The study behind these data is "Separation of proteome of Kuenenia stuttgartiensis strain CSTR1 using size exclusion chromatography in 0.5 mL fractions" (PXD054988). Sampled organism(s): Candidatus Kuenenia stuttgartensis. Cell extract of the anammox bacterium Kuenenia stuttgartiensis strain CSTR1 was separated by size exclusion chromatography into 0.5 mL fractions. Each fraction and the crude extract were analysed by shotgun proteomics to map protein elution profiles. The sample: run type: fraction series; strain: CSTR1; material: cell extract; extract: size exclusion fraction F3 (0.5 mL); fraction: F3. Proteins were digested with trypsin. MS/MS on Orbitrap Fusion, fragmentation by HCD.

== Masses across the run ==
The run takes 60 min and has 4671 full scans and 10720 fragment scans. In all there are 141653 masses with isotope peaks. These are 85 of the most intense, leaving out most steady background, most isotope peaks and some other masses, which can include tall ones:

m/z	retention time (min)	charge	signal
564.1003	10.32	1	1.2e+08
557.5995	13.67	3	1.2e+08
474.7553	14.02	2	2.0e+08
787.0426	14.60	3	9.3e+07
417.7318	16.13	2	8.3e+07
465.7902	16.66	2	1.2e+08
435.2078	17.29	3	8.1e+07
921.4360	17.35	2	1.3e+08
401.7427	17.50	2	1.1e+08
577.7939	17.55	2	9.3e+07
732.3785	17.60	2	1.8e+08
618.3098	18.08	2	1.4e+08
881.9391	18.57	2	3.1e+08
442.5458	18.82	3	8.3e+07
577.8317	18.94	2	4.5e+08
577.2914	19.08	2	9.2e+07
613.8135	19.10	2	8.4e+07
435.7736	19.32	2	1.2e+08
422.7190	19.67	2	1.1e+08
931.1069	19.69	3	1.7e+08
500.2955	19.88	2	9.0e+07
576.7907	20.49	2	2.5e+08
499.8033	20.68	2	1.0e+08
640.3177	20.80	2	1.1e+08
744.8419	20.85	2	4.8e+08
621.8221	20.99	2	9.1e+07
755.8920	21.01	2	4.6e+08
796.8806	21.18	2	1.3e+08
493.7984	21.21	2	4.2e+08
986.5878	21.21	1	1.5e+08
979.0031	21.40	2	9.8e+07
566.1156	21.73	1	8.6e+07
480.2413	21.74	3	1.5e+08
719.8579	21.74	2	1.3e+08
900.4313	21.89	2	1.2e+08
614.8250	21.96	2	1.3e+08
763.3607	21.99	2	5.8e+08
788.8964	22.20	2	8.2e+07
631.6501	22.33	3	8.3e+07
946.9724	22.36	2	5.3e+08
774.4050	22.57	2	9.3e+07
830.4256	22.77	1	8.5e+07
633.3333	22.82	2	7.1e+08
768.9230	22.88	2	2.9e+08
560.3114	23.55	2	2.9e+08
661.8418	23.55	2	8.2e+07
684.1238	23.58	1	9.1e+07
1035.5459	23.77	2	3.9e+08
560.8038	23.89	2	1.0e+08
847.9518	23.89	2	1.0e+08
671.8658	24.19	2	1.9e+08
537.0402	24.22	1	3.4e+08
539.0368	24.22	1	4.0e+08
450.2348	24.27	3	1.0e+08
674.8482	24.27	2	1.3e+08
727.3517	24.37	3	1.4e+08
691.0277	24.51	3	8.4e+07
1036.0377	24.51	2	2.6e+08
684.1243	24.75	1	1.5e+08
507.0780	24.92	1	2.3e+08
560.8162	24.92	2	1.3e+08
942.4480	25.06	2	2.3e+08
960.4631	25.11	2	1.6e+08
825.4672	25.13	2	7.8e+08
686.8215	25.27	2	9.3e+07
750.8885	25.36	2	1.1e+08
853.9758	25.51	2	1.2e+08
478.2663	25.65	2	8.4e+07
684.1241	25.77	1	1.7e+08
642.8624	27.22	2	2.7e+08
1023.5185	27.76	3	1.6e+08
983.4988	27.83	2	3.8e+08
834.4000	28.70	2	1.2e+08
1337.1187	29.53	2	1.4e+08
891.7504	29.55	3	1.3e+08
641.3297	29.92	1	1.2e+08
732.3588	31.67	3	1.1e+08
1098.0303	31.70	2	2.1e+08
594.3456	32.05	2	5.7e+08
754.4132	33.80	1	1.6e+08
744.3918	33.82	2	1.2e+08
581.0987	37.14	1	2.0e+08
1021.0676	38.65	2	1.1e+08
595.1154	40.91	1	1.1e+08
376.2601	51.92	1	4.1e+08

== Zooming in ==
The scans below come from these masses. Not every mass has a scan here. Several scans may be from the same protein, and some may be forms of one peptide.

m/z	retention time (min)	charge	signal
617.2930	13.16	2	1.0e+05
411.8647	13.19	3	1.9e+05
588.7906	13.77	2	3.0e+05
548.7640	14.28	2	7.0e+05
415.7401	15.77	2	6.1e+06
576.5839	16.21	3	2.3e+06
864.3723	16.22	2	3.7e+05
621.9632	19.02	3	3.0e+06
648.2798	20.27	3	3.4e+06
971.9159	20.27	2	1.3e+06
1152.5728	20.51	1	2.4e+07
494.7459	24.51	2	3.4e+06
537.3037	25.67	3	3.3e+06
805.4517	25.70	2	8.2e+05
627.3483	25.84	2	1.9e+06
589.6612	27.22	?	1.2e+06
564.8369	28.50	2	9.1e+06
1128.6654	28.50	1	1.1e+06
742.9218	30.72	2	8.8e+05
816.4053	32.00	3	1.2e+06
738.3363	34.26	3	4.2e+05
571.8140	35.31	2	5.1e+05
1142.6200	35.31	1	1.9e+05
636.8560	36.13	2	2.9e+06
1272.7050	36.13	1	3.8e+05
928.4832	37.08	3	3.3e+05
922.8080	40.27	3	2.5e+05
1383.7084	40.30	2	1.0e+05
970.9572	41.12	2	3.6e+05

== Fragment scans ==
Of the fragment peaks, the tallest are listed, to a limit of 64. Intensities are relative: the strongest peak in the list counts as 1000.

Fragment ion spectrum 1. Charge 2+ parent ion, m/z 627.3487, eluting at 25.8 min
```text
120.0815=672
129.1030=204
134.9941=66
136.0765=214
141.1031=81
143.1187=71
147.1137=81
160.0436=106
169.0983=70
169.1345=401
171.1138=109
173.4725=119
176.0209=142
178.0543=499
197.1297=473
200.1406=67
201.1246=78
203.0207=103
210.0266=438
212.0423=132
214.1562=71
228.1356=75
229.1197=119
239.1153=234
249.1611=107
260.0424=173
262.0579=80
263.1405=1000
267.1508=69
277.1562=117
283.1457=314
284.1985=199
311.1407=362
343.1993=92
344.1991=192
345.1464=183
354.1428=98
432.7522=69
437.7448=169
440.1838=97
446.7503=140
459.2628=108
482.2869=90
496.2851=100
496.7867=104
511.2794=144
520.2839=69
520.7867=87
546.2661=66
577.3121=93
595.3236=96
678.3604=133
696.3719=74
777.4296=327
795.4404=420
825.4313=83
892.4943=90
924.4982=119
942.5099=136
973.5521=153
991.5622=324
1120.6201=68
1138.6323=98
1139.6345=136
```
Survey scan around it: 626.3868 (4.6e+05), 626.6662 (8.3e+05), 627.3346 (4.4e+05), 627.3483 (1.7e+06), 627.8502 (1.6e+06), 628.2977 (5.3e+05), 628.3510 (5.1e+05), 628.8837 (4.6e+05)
Peptide candidates: {"THDKLTVPVFP": "almost certain, 99%"}
Marked peaks:
mz,ion
120.08,Imm-F
239.12,b2
263.14,y2
344.20,y3-H2O
354.14,b3
437.74,b8-H2O 2+
446.75,b8 2+
459.26,y4
496.29,b9 2+
496.79,b9 2+ isotope
577.31,b5-H2O
595.32,b5
678.36,b6-H2O
696.37,b6
777.43,b7-H2O
795.44,b7
892.49,b8
973.55,b9-H2O
991.56,b9
1120.62,b10-H2O
1138.63,b10
1139.63,b10 isotope

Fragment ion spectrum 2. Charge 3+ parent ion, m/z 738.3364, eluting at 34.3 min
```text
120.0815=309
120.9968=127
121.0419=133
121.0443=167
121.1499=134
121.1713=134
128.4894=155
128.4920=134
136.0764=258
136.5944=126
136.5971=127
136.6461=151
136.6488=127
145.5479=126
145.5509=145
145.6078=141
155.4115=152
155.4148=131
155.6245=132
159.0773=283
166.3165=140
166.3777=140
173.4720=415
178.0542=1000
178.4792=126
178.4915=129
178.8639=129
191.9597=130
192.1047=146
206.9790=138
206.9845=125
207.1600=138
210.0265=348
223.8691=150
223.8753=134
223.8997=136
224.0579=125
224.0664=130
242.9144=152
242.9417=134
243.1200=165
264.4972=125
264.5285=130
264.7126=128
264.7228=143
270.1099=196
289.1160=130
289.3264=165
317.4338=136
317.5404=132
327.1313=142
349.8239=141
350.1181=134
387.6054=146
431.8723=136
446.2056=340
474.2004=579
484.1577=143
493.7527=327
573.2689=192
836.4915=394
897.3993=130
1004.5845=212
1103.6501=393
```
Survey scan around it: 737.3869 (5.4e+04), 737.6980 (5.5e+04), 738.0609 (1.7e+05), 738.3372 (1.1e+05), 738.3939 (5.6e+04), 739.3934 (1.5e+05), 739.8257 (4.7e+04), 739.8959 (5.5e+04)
Peptide candidates: none found

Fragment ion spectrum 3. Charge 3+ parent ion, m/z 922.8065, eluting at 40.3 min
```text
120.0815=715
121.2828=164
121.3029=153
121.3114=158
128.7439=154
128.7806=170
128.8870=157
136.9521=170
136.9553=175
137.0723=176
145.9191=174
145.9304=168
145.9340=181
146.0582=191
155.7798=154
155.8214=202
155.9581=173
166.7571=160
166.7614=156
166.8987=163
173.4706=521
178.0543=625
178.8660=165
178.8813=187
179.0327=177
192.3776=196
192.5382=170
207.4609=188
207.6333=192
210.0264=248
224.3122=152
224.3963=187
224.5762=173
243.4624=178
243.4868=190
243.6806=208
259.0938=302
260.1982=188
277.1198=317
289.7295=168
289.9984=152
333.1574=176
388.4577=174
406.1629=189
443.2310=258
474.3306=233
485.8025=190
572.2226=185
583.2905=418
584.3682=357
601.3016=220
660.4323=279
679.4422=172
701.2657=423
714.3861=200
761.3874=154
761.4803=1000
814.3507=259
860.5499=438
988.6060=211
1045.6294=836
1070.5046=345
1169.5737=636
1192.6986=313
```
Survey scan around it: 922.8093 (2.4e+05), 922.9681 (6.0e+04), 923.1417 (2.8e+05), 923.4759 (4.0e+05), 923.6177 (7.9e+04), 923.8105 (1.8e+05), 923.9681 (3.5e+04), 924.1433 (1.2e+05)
Peptide candidates: {"(pyro)-QTTEEELKQVFEEFGQVTSVTIIK": "almost certain, 99%"}
Marked peaks:
mz,ion
120.08,Imm-F
260.20,y2
333.16,internal FGQ
406.16,internal FEE
474.33,y4
485.80,y9-H2O 2+
572.22,b5
660.43,y6
701.27,b6
761.48,y7
814.35,b7
860.55,y8
988.61,y9
1045.63,y10
1070.50,b9
1169.57,b10
1192.70,y11

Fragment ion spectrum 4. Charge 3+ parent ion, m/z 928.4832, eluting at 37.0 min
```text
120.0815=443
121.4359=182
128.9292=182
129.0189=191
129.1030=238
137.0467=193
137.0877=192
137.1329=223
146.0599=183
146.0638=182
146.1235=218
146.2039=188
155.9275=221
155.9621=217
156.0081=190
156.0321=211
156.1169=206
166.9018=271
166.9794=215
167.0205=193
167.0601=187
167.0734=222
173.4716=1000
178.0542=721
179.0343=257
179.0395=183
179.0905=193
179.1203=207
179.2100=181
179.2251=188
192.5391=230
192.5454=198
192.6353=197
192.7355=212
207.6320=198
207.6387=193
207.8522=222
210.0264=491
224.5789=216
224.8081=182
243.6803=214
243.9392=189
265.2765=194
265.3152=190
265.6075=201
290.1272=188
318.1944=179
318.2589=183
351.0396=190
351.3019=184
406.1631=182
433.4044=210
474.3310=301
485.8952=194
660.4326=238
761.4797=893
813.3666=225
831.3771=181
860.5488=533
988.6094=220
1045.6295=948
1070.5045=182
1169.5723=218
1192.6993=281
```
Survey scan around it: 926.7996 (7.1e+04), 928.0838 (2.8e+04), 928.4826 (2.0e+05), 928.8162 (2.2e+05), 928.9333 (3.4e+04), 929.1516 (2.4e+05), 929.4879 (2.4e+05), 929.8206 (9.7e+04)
Against scan 3, the neutral mass is about 17.03 Da heavier. The peaks in common include scan 3's y4, y6, y7, y8, y9, y10 and y11. Shifted by that mass: that scan's b7 to 831.38.
Peptide candidates: {"QTTEEELKQVFEEFGQVTSVTIIK": "highly likely, 90%"}
Marked peaks:
mz,ion
120.08,Imm-F
129.10,y1-H2O
406.16,internal FEE
474.33,y4
660.43,y6
761.48,y7
813.37,b7-H2O
831.38,b7
860.55,y8
988.61,y9
1045.63,y10
1070.50,b9-NH3
1169.57,b10-NH3
1192.70,y11

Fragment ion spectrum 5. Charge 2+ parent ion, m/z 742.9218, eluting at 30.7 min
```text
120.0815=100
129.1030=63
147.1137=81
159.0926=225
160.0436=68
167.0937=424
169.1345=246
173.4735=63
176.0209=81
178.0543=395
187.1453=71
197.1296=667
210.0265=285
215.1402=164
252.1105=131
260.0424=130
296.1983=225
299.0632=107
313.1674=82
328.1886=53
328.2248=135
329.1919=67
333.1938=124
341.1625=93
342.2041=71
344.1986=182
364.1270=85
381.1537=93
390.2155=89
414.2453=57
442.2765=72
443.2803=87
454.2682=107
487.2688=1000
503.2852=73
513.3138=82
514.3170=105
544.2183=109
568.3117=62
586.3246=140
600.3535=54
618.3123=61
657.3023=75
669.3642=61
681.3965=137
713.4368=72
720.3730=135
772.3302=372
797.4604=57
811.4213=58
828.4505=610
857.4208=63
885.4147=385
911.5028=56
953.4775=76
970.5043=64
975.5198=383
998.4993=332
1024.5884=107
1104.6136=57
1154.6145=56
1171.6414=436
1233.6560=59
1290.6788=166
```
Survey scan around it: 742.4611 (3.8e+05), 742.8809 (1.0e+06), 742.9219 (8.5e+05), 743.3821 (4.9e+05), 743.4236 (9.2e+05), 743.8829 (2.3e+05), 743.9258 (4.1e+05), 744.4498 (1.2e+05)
Peptide candidates: {"LTVPVFPLDKNLE": "almost certain, 99%"}
Marked peaks:
mz,ion
120.08,Imm-F
187.15,a2
197.13,b2-H2O
215.14,b2
296.20,b3-H2O
344.20,internal PVF
454.27,internal PLDK
503.29,y4
568.31,internal PLDKN
586.32,y10 2+
618.31,y5
669.36,internal PVFPLD
681.40,internal PLDKNL
811.42,y7-NH3
828.45,y7
975.52,y8
1154.61,y10-NH3
1171.64,y10

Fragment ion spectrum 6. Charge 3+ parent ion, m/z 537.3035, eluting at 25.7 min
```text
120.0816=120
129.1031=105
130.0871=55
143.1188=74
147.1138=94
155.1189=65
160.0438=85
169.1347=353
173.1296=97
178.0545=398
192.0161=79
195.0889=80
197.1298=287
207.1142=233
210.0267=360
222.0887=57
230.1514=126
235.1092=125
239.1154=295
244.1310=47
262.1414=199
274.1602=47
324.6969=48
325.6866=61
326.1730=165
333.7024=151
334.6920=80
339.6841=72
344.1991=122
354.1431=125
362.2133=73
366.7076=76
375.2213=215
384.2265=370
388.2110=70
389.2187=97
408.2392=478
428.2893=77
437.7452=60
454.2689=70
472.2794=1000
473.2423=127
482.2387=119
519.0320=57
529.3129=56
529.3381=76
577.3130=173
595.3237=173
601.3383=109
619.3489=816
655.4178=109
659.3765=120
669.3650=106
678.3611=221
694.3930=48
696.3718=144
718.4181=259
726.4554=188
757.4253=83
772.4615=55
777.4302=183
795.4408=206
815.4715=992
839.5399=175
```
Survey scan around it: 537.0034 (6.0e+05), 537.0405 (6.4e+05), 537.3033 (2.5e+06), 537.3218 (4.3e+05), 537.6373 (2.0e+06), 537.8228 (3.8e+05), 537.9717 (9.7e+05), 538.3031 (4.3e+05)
Relative to scan 1, the neutral mass is about 356.21 Da heavier. Recurring here: that scan's b2, b3, b5, b6 and b7. Moved by the same mass: scan 1's y2 to 619.35 (y5 here), y4 to 815.47 (y7 here).
Peptide candidates: {"THDKLTVPVFPLDK": "almost certain, 99%"}
Marked peaks:
mz,ion
120.08,Imm-F
129.10,y1-H2O
130.09,y1-NH3
147.11,y1
169.13,internal VP-CO
197.13,internal VP
239.12,b2
244.13,y2-H2O
262.14,y2
326.17,internal PLD
339.68,b6-H2O 2+
344.20,internal PVF
354.14,b3
389.22,b7-H2O 2+
408.24,y7 2+
437.75,b8-H2O 2+
454.27,y4-H2O
472.28,y4
473.24,internal FPLD
482.24,b4
577.31,b5-H2O
595.32,b5
601.34,y5-H2O
619.35,y5
669.37,internal PVFPLD
678.36,b6-H2O
696.37,b6
718.42,y6
777.43,b7-H2O
795.44,b7
815.47,y7

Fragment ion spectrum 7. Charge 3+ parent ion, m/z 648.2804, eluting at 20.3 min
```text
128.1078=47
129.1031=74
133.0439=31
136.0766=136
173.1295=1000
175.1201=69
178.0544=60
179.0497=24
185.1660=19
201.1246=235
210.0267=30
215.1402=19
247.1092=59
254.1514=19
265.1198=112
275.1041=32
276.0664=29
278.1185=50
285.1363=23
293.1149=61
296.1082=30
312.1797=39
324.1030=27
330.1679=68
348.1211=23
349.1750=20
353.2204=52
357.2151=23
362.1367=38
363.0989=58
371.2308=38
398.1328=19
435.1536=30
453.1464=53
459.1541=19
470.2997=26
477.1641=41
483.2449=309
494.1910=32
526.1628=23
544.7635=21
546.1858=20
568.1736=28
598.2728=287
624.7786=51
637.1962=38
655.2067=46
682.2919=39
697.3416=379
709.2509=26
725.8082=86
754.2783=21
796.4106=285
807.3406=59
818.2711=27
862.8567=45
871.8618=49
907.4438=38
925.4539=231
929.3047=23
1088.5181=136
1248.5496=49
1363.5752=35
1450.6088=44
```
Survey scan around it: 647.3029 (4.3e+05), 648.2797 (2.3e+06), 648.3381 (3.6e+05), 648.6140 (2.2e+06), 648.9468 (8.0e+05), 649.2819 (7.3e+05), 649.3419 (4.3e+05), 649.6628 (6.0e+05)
Peptide candidates: {"SIEYSDC(cam)YEVVDGNHR": "almost certain, 99%"}
Marked peaks:
mz,ion
133.04,Imm-C(cam)
136.08,Imm-Y
173.13,a2
175.12,y1
201.12,b2
265.12,internal EY-CO
275.10,internal EY-H2O
276.07,internal DC(cam)
293.11,internal EY
296.11,internal C(cam)Y-CO
312.18,y2
324.10,internal C(cam)Y
330.17,b3
349.18,y6 2+
363.10,internal SDC(cam)
453.15,internal C(cam)YE
483.24,y4
526.16,internal YSDC(cam)
544.76,y9 2+
568.17,internal DC(cam)YE
598.27,y5
624.78,y10 2+
682.29,y11 2+
697.34,y6
725.81,y12 2+
796.41,y7
807.34,y13 2+
862.86,y14-H2O 2+
871.86,y14 2+
907.44,y8-H2O
925.45,y8
1088.52,y9
1248.55,y10
1363.58,y11
1450.61,y12

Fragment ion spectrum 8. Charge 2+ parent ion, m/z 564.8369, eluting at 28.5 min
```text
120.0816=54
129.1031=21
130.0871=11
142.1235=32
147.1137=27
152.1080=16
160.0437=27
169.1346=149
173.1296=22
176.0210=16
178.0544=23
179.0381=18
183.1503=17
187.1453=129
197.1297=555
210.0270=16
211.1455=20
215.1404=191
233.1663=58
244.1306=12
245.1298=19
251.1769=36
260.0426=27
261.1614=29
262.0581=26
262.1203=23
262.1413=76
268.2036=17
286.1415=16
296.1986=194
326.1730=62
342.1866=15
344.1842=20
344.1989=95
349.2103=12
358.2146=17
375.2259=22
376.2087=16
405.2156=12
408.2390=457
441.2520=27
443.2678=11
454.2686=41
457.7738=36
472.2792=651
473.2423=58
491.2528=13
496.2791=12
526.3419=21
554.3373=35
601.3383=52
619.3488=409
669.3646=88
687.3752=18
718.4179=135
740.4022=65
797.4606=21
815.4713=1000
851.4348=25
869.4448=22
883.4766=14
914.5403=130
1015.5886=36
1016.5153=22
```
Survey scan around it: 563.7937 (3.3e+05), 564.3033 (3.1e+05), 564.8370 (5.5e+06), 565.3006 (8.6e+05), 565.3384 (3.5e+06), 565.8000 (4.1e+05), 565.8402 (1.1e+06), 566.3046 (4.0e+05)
Relative to scan 5, this peptide measures about 356.17 Da lighter. Recurring here: that scan's b2. Moved by the same mass: scan 5's y4 to 147.11 (y1 here), y5 to 262.14 (y2 here), y7 to 472.28 (y4 here), y8 to 619.35 (y5 here), y10 to 815.47 (y7 here).
Peptide candidates: {"LTVPVFPLDK": "almost certain, 99%"}
Marked peaks:
mz,ion
120.08,Imm-F
129.10,y1-H2O
130.09,y1-NH3
147.11,y1
183.15,internal PL-CO
187.15,a2
197.13,b2-H2O
211.15,internal PL
215.14,b2
244.13,y2-H2O
245.13,internal FP
262.14,y2
296.20,b3-H2O
326.17,internal PLD
344.20,internal PVF
358.21,internal FPL
375.23,y3
408.24,y7 2+
441.25,internal PVFP
443.27,internal VPVF
454.27,y4-H2O
457.77,y8 2+
472.28,y4
473.24,internal FPLD
554.34,internal PVFPL
601.34,y5-H2O
619.35,y5
669.36,internal PVFPLD
718.42,y6
797.46,y7-H2O
815.47,y7
914.54,y8
1015.59,y9

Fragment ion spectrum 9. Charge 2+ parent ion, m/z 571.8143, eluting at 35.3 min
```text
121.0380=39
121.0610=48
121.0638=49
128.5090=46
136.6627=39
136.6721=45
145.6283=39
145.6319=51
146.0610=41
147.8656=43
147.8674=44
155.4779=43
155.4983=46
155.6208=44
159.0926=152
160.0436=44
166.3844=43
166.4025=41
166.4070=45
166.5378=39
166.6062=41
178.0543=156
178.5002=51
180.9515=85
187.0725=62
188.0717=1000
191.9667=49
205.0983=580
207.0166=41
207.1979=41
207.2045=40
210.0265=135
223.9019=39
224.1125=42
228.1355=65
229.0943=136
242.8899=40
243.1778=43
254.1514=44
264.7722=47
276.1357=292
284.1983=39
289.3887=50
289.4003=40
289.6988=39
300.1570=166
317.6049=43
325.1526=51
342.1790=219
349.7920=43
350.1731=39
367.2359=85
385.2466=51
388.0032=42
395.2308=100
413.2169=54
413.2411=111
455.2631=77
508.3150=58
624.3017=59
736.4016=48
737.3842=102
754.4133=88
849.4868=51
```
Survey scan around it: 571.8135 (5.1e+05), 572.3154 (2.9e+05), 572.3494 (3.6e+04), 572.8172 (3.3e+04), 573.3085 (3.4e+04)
Peptide candidates: {"EGILINNIAW": "almost certain, 99%"}
Marked peaks:
mz,ion
159.09,Imm-W
187.07,b2
205.10,y1
276.14,y2
284.20,internal GIL
300.16,b3
342.18,internal INN
385.25,a4
395.23,b4-H2O
413.22,internal NNIA
413.24,b4
455.26,internal LINN
508.32,b5-H2O
736.40,b7-H2O
737.38,b7-NH3
754.41,b7
849.49,b8-H2O

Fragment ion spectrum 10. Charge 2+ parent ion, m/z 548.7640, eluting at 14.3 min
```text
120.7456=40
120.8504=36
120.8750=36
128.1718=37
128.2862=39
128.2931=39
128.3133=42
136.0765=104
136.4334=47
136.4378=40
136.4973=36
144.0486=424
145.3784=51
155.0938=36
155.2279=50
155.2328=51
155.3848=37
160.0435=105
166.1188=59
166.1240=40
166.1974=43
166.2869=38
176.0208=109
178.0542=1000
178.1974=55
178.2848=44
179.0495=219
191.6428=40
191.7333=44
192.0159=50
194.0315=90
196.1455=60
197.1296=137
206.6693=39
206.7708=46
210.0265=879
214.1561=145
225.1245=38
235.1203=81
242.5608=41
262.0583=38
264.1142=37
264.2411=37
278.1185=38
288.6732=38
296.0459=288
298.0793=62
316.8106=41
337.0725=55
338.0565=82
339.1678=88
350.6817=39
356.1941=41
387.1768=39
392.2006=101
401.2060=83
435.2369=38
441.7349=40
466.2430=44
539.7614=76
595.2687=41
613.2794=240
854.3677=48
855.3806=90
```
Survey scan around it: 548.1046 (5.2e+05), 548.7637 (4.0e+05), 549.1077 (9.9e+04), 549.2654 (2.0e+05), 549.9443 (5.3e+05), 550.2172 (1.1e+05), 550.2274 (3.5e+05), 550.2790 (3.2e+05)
Peptide candidates: {"QINQPHTVC(cam)": "almost certain, 98%"}
Marked peaks:
mz,ion
179.05,y1
214.16,a2
225.12,b2-NH3
278.12,y2
339.17,b3-NH3
350.68,b6-H2O 2+
356.19,b3
401.21,b7-H2O 2+
466.24,b4-H2O
539.76,p-H2O 2+
595.27,y5-H2O
613.28,y5
855.38,y7

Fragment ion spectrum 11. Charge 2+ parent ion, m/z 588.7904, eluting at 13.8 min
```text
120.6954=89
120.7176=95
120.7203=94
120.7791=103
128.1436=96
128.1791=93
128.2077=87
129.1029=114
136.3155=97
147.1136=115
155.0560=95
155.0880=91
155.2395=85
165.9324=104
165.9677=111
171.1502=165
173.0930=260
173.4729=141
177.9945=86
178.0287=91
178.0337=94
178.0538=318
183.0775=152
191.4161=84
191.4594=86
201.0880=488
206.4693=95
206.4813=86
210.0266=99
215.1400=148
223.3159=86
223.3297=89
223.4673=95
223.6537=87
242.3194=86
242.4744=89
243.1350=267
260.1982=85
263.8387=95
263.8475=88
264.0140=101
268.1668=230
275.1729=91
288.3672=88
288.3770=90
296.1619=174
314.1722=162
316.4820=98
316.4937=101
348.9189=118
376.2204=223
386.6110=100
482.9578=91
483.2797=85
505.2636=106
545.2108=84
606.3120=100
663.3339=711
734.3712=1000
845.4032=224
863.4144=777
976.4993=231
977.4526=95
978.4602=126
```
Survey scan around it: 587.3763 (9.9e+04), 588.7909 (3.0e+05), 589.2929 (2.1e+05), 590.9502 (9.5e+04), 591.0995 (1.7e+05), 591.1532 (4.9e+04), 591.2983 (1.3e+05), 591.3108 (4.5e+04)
Peptide candidates: {"EAIEAGTETGAK": "almost certain, 99%"}
Marked peaks:
mz,ion
129.10,y1-H2O
147.11,y1
173.09,a2
183.08,b2-H2O
201.09,b2
215.14,internal IE-CO
243.14,internal IE
275.17,y3
296.16,b3-H2O
314.17,b3
376.22,y4
505.26,y5
606.31,y6
663.33,y7
734.37,y8
845.40,y9-H2O
863.41,y9
976.50,y10

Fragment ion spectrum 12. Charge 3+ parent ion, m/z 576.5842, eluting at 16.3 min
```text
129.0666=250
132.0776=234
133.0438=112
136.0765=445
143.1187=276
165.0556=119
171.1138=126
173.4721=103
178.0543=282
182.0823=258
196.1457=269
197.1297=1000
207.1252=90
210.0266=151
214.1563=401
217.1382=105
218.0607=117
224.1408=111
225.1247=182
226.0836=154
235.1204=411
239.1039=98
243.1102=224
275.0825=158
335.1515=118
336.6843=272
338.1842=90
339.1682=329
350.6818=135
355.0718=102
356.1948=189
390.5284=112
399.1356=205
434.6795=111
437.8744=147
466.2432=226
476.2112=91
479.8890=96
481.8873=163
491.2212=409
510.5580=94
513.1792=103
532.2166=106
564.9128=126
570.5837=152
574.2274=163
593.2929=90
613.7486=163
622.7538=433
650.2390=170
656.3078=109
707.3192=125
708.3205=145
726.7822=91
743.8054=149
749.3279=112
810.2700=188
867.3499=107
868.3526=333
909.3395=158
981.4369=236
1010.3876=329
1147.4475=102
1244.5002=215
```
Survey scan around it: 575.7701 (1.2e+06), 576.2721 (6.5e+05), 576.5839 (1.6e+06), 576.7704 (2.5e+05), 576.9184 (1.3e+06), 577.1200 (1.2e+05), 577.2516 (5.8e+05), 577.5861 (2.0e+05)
Compared with scan 10, this peptide measures about 631.22 Da heavier. The peaks in common include that scan's b3. Moved by the same mass: scan 10's y1 to 810.27 (y6 here), y2 to 909.34 (y7 here), y5 to 1244.50 (y10 here).
Peptide candidates: {"QINQPHTVC(cam)HNC(cam)GY": "almost certain, 99%"}
Marked peaks:
mz,ion
133.04,Imm-C(cam)
136.08,Imm-Y
182.08,y1
207.13,internal PH-CO
214.16,a2
218.06,internal C(cam)G
224.14,b2-H2O
225.12,b2-NH3
235.12,internal PH
239.10,y2
243.11,internal NQ
275.08,internal NC(cam)
338.18,b3-H2O
339.17,b3-NH3
350.68,b6-H2O 2+
356.19,b3
399.14,y3
466.24,b4-H2O
513.18,y4
570.58,p-H2O 3+
574.23,y9 2+
613.75,y10-H2O 2+
622.75,y10 2+
650.24,y5
656.31,b11-H2O 2+
743.81,y12 2+
810.27,y6
909.34,y7
1010.39,y8
1147.45,y9
1244.50,y10

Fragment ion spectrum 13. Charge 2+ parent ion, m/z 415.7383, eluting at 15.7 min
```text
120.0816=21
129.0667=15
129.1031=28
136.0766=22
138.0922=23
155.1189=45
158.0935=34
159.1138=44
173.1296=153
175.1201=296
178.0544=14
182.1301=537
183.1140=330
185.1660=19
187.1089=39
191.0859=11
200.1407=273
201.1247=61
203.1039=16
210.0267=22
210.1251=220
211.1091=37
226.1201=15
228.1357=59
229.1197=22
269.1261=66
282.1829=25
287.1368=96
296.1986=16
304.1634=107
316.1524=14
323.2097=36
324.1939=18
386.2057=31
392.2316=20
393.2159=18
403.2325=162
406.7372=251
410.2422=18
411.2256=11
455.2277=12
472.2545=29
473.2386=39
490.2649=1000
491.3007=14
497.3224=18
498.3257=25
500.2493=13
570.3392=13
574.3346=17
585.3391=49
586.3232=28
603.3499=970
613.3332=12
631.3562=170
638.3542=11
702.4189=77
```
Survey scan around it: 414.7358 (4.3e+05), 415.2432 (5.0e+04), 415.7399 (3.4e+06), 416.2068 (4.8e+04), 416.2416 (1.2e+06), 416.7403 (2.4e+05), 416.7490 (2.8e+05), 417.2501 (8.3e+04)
Peptide candidates: {"QVISVER": "almost certain, 99%"}
Marked peaks:
mz,ion
158.09,y1-NH3
159.11,internal SV-CO
173.13,internal IS-CO
175.12,y1
183.11,internal IS-H2O
187.11,internal SV
200.14,a2
201.12,internal IS
210.13,b2-H2O
211.11,b2-NH3
228.14,b2
229.12,internal VE
287.14,y2-NH3
304.16,y2
316.15,internal SVE
323.21,b3-H2O
324.19,b3-NH3
386.21,y3-NH3
403.23,y3
406.74,p-H2O 2+
410.24,b4-H2O
411.23,b4-NH3
472.25,y4-H2O
473.24,y4-NH3
490.26,y4
585.34,y5-H2O
586.32,y5-NH3
603.35,y5
638.35,b6-H2O
702.42,y6

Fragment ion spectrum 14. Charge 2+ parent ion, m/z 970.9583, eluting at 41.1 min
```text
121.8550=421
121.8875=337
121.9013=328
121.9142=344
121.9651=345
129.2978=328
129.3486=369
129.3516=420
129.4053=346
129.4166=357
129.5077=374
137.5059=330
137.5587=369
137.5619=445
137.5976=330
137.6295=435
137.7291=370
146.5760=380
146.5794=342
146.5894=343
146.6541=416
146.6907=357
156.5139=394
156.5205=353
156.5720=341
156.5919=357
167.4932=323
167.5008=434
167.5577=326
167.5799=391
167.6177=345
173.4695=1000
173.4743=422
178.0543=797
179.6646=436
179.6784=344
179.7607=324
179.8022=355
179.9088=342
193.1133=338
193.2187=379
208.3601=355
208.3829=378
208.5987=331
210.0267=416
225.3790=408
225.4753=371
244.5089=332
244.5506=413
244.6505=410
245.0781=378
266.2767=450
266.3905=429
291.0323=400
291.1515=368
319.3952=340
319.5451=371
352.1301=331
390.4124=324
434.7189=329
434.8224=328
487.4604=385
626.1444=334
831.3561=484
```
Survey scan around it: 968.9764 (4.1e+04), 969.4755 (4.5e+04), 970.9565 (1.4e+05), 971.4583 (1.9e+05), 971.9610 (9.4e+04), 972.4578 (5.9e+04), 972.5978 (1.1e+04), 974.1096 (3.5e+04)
Peptide candidates: no confident match

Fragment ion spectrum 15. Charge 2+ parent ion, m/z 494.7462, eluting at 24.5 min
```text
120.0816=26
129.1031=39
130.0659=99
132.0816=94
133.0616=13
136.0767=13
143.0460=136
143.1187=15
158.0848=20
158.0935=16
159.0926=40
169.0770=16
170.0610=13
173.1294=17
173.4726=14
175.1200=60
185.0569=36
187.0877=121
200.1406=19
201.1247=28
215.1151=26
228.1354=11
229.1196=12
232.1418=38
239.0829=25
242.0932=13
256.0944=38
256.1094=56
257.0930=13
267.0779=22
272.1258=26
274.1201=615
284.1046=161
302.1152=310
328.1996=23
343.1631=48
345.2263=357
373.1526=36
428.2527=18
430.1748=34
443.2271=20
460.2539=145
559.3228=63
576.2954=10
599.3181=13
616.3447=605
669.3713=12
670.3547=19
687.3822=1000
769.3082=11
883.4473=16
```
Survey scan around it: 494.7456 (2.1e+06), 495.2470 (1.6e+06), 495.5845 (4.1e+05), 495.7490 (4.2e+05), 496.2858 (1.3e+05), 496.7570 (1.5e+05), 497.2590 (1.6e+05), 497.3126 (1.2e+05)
Peptide candidates: {"DWAGVDIGR": "almost certain, 99%"}
Marked peaks:
mz,ion
158.09,y1-NH3
159.09,Imm-W
175.12,y1
201.12,internal DI-CO
215.12,y2-NH3
228.14,internal AGV
229.12,internal DI
232.14,y2
272.13,internal GVD
274.12,a2
284.10,b2-H2O
302.12,b2
328.20,y3-NH3
343.16,internal AGVD
345.23,y3
373.15,b3
430.17,b4
443.23,y4-NH3
460.25,y4
559.32,y5
599.32,y6-NH3
616.34,y6
669.37,y7-H2O
670.35,y7-NH3
687.38,y7

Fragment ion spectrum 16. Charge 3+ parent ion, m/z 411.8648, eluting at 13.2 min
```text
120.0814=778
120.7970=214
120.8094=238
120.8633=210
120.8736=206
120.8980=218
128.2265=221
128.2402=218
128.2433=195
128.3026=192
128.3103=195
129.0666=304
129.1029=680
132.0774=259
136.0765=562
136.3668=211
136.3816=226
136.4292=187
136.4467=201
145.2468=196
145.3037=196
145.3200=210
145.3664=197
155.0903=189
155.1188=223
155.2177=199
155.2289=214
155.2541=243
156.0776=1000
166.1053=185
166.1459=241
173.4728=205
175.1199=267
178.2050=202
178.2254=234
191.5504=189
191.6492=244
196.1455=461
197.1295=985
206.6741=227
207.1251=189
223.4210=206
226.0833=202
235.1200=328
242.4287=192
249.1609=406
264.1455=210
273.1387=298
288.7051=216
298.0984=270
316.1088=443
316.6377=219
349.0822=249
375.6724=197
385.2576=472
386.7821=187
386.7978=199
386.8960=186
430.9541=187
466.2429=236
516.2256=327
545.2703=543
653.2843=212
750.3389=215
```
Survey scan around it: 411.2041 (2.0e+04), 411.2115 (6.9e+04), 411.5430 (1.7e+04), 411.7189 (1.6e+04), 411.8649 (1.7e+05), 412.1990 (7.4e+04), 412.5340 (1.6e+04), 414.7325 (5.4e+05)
Compared with scan 12, this peptide measures about 494.16 Da lighter. Moved by the same mass: that scan's y5 to 156.08 (y1 here), y6 to 316.11 (y2 here), y8 to 516.23 (y4 here), y9 to 653.28 (y5 here), y10 to 750.34 (y6 here).
Peptide candidates: {"QINQPHTVC(cam)H": "highly likely, 90%"}
Marked peaks:
mz,ion
156.08,y1
298.10,y2-H2O
316.11,y2
375.67,y6 2+
466.24,b4-H2O
516.23,y4
653.28,y5
750.34,y6

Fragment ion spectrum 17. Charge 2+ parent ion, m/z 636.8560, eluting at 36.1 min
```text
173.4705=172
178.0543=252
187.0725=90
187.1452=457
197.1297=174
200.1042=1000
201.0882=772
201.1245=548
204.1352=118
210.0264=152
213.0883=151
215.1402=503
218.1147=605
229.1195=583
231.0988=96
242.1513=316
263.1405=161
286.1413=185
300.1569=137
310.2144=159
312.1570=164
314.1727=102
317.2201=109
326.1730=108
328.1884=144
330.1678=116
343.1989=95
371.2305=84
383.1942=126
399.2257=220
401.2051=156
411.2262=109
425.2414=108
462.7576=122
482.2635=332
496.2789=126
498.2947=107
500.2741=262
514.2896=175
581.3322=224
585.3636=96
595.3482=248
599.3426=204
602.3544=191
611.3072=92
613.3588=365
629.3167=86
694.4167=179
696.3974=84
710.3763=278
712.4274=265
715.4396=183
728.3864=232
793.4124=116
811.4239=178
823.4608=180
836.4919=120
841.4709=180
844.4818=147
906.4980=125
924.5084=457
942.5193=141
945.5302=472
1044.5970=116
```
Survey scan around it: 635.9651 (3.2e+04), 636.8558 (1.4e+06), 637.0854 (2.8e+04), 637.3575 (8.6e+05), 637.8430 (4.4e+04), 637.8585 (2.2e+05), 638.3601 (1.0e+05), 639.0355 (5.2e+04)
Peptide candidates: {"DLVTEIGDIIGK": "almost certain, 99%"}
Marked peaks:
mz,ion
201.12,a2
204.14,y2
229.12,b2
286.14,internal IGD
300.16,internal EIG
312.16,internal VTE-H2O
317.22,y3
328.19,b3
330.17,internal VTE
399.23,internal IGDI
401.21,internal TEIG
411.23,b4-H2O
514.29,y10-NH3 2+
602.35,y6
710.38,b7-H2O
715.44,y7
728.39,b7
844.48,y8
945.53,y9
1044.60,y10

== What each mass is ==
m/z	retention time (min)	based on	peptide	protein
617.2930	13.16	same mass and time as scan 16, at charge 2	QINQPHTVC(cam)H	l32
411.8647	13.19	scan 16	QINQPHTVC(cam)H	l32
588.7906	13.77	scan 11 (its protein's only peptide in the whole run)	EAIEAGTETGAK	adk (rests on one peptide)
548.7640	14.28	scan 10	QINQPHTVC(cam)	l32
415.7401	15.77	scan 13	QVISVER	l32
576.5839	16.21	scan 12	QINQPHTVC(cam)HNC(cam)GY	l32
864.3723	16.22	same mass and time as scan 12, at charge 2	QINQPHTVC(cam)HNC(cam)GY	l32
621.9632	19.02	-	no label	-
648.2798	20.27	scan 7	SIEYSDC(cam)YEVVDGNHR	Uncharacterized protein (Q1Q6Z4)
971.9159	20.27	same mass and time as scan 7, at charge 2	SIEYSDC(cam)YEVVDGNHR	Uncharacterized protein (Q1Q6Z4)
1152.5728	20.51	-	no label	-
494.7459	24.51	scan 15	DWAGVDIGR	Uncharacterized protein (Q1Q6Z4)
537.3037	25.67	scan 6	THDKLTVPVFPLDK	l32
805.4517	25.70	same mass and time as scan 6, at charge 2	THDKLTVPVFPLDK	l32
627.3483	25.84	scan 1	THDKLTVPVFP	l32
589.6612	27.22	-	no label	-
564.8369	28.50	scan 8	LTVPVFPLDK	l32
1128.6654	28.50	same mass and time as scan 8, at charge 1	LTVPVFPLDK	l32
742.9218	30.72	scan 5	LTVPVFPLDKNLE	l32
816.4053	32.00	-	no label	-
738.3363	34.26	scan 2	no label	-
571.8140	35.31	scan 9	EGILINNIAW	NAD(P)-binding domain-containing protein (Q1Q0I9)
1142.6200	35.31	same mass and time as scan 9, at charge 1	EGILINNIAW	NAD(P)-binding domain-containing protein (Q1Q0I9)
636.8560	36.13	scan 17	DLVTEIGDIIGK	NAD(P)-binding domain-containing protein (Q1Q0I9)
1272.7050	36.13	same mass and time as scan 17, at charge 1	DLVTEIGDIIGK	NAD(P)-binding domain-containing protein (Q1Q0I9)
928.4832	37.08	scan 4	QTTEEELKQVFEEFGQVTSVTIIK	rdb1
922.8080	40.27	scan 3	(pyro)-QTTEEELKQVFEEFGQVTSVTIIK	rdb1
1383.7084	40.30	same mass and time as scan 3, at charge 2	(pyro)-QTTEEELKQVFEEFGQVTSVTIIK	rdb1
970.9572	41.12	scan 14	no label	-

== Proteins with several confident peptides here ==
- Scans 1, 5, 6, 8, 10, 12, 13 and 16: 8 peptides of Large ribosomal subunit protein bL32 (l32, Q1PYH1, Kuenenia stuttgartiensis). These scans cover residues 18-34, 51-64 and 69-75 of its 75 residues.
- Scans 7 and 15: 2 peptides of Uncharacterized protein (KsCSTR_34700, Q1Q6Z4, Kuenenia stuttgartiensis). These scans cover residues 158-173 and 283-291 of its 416 residues.
- Scans 9 and 17: 2 peptides of NAD(P)-binding domain-containing protein (KSMBR1_3617, Q1Q0I9, Kuenenia stuttgartiensis). These scans cover residues 153-162 and 216-227 of its 305 residues.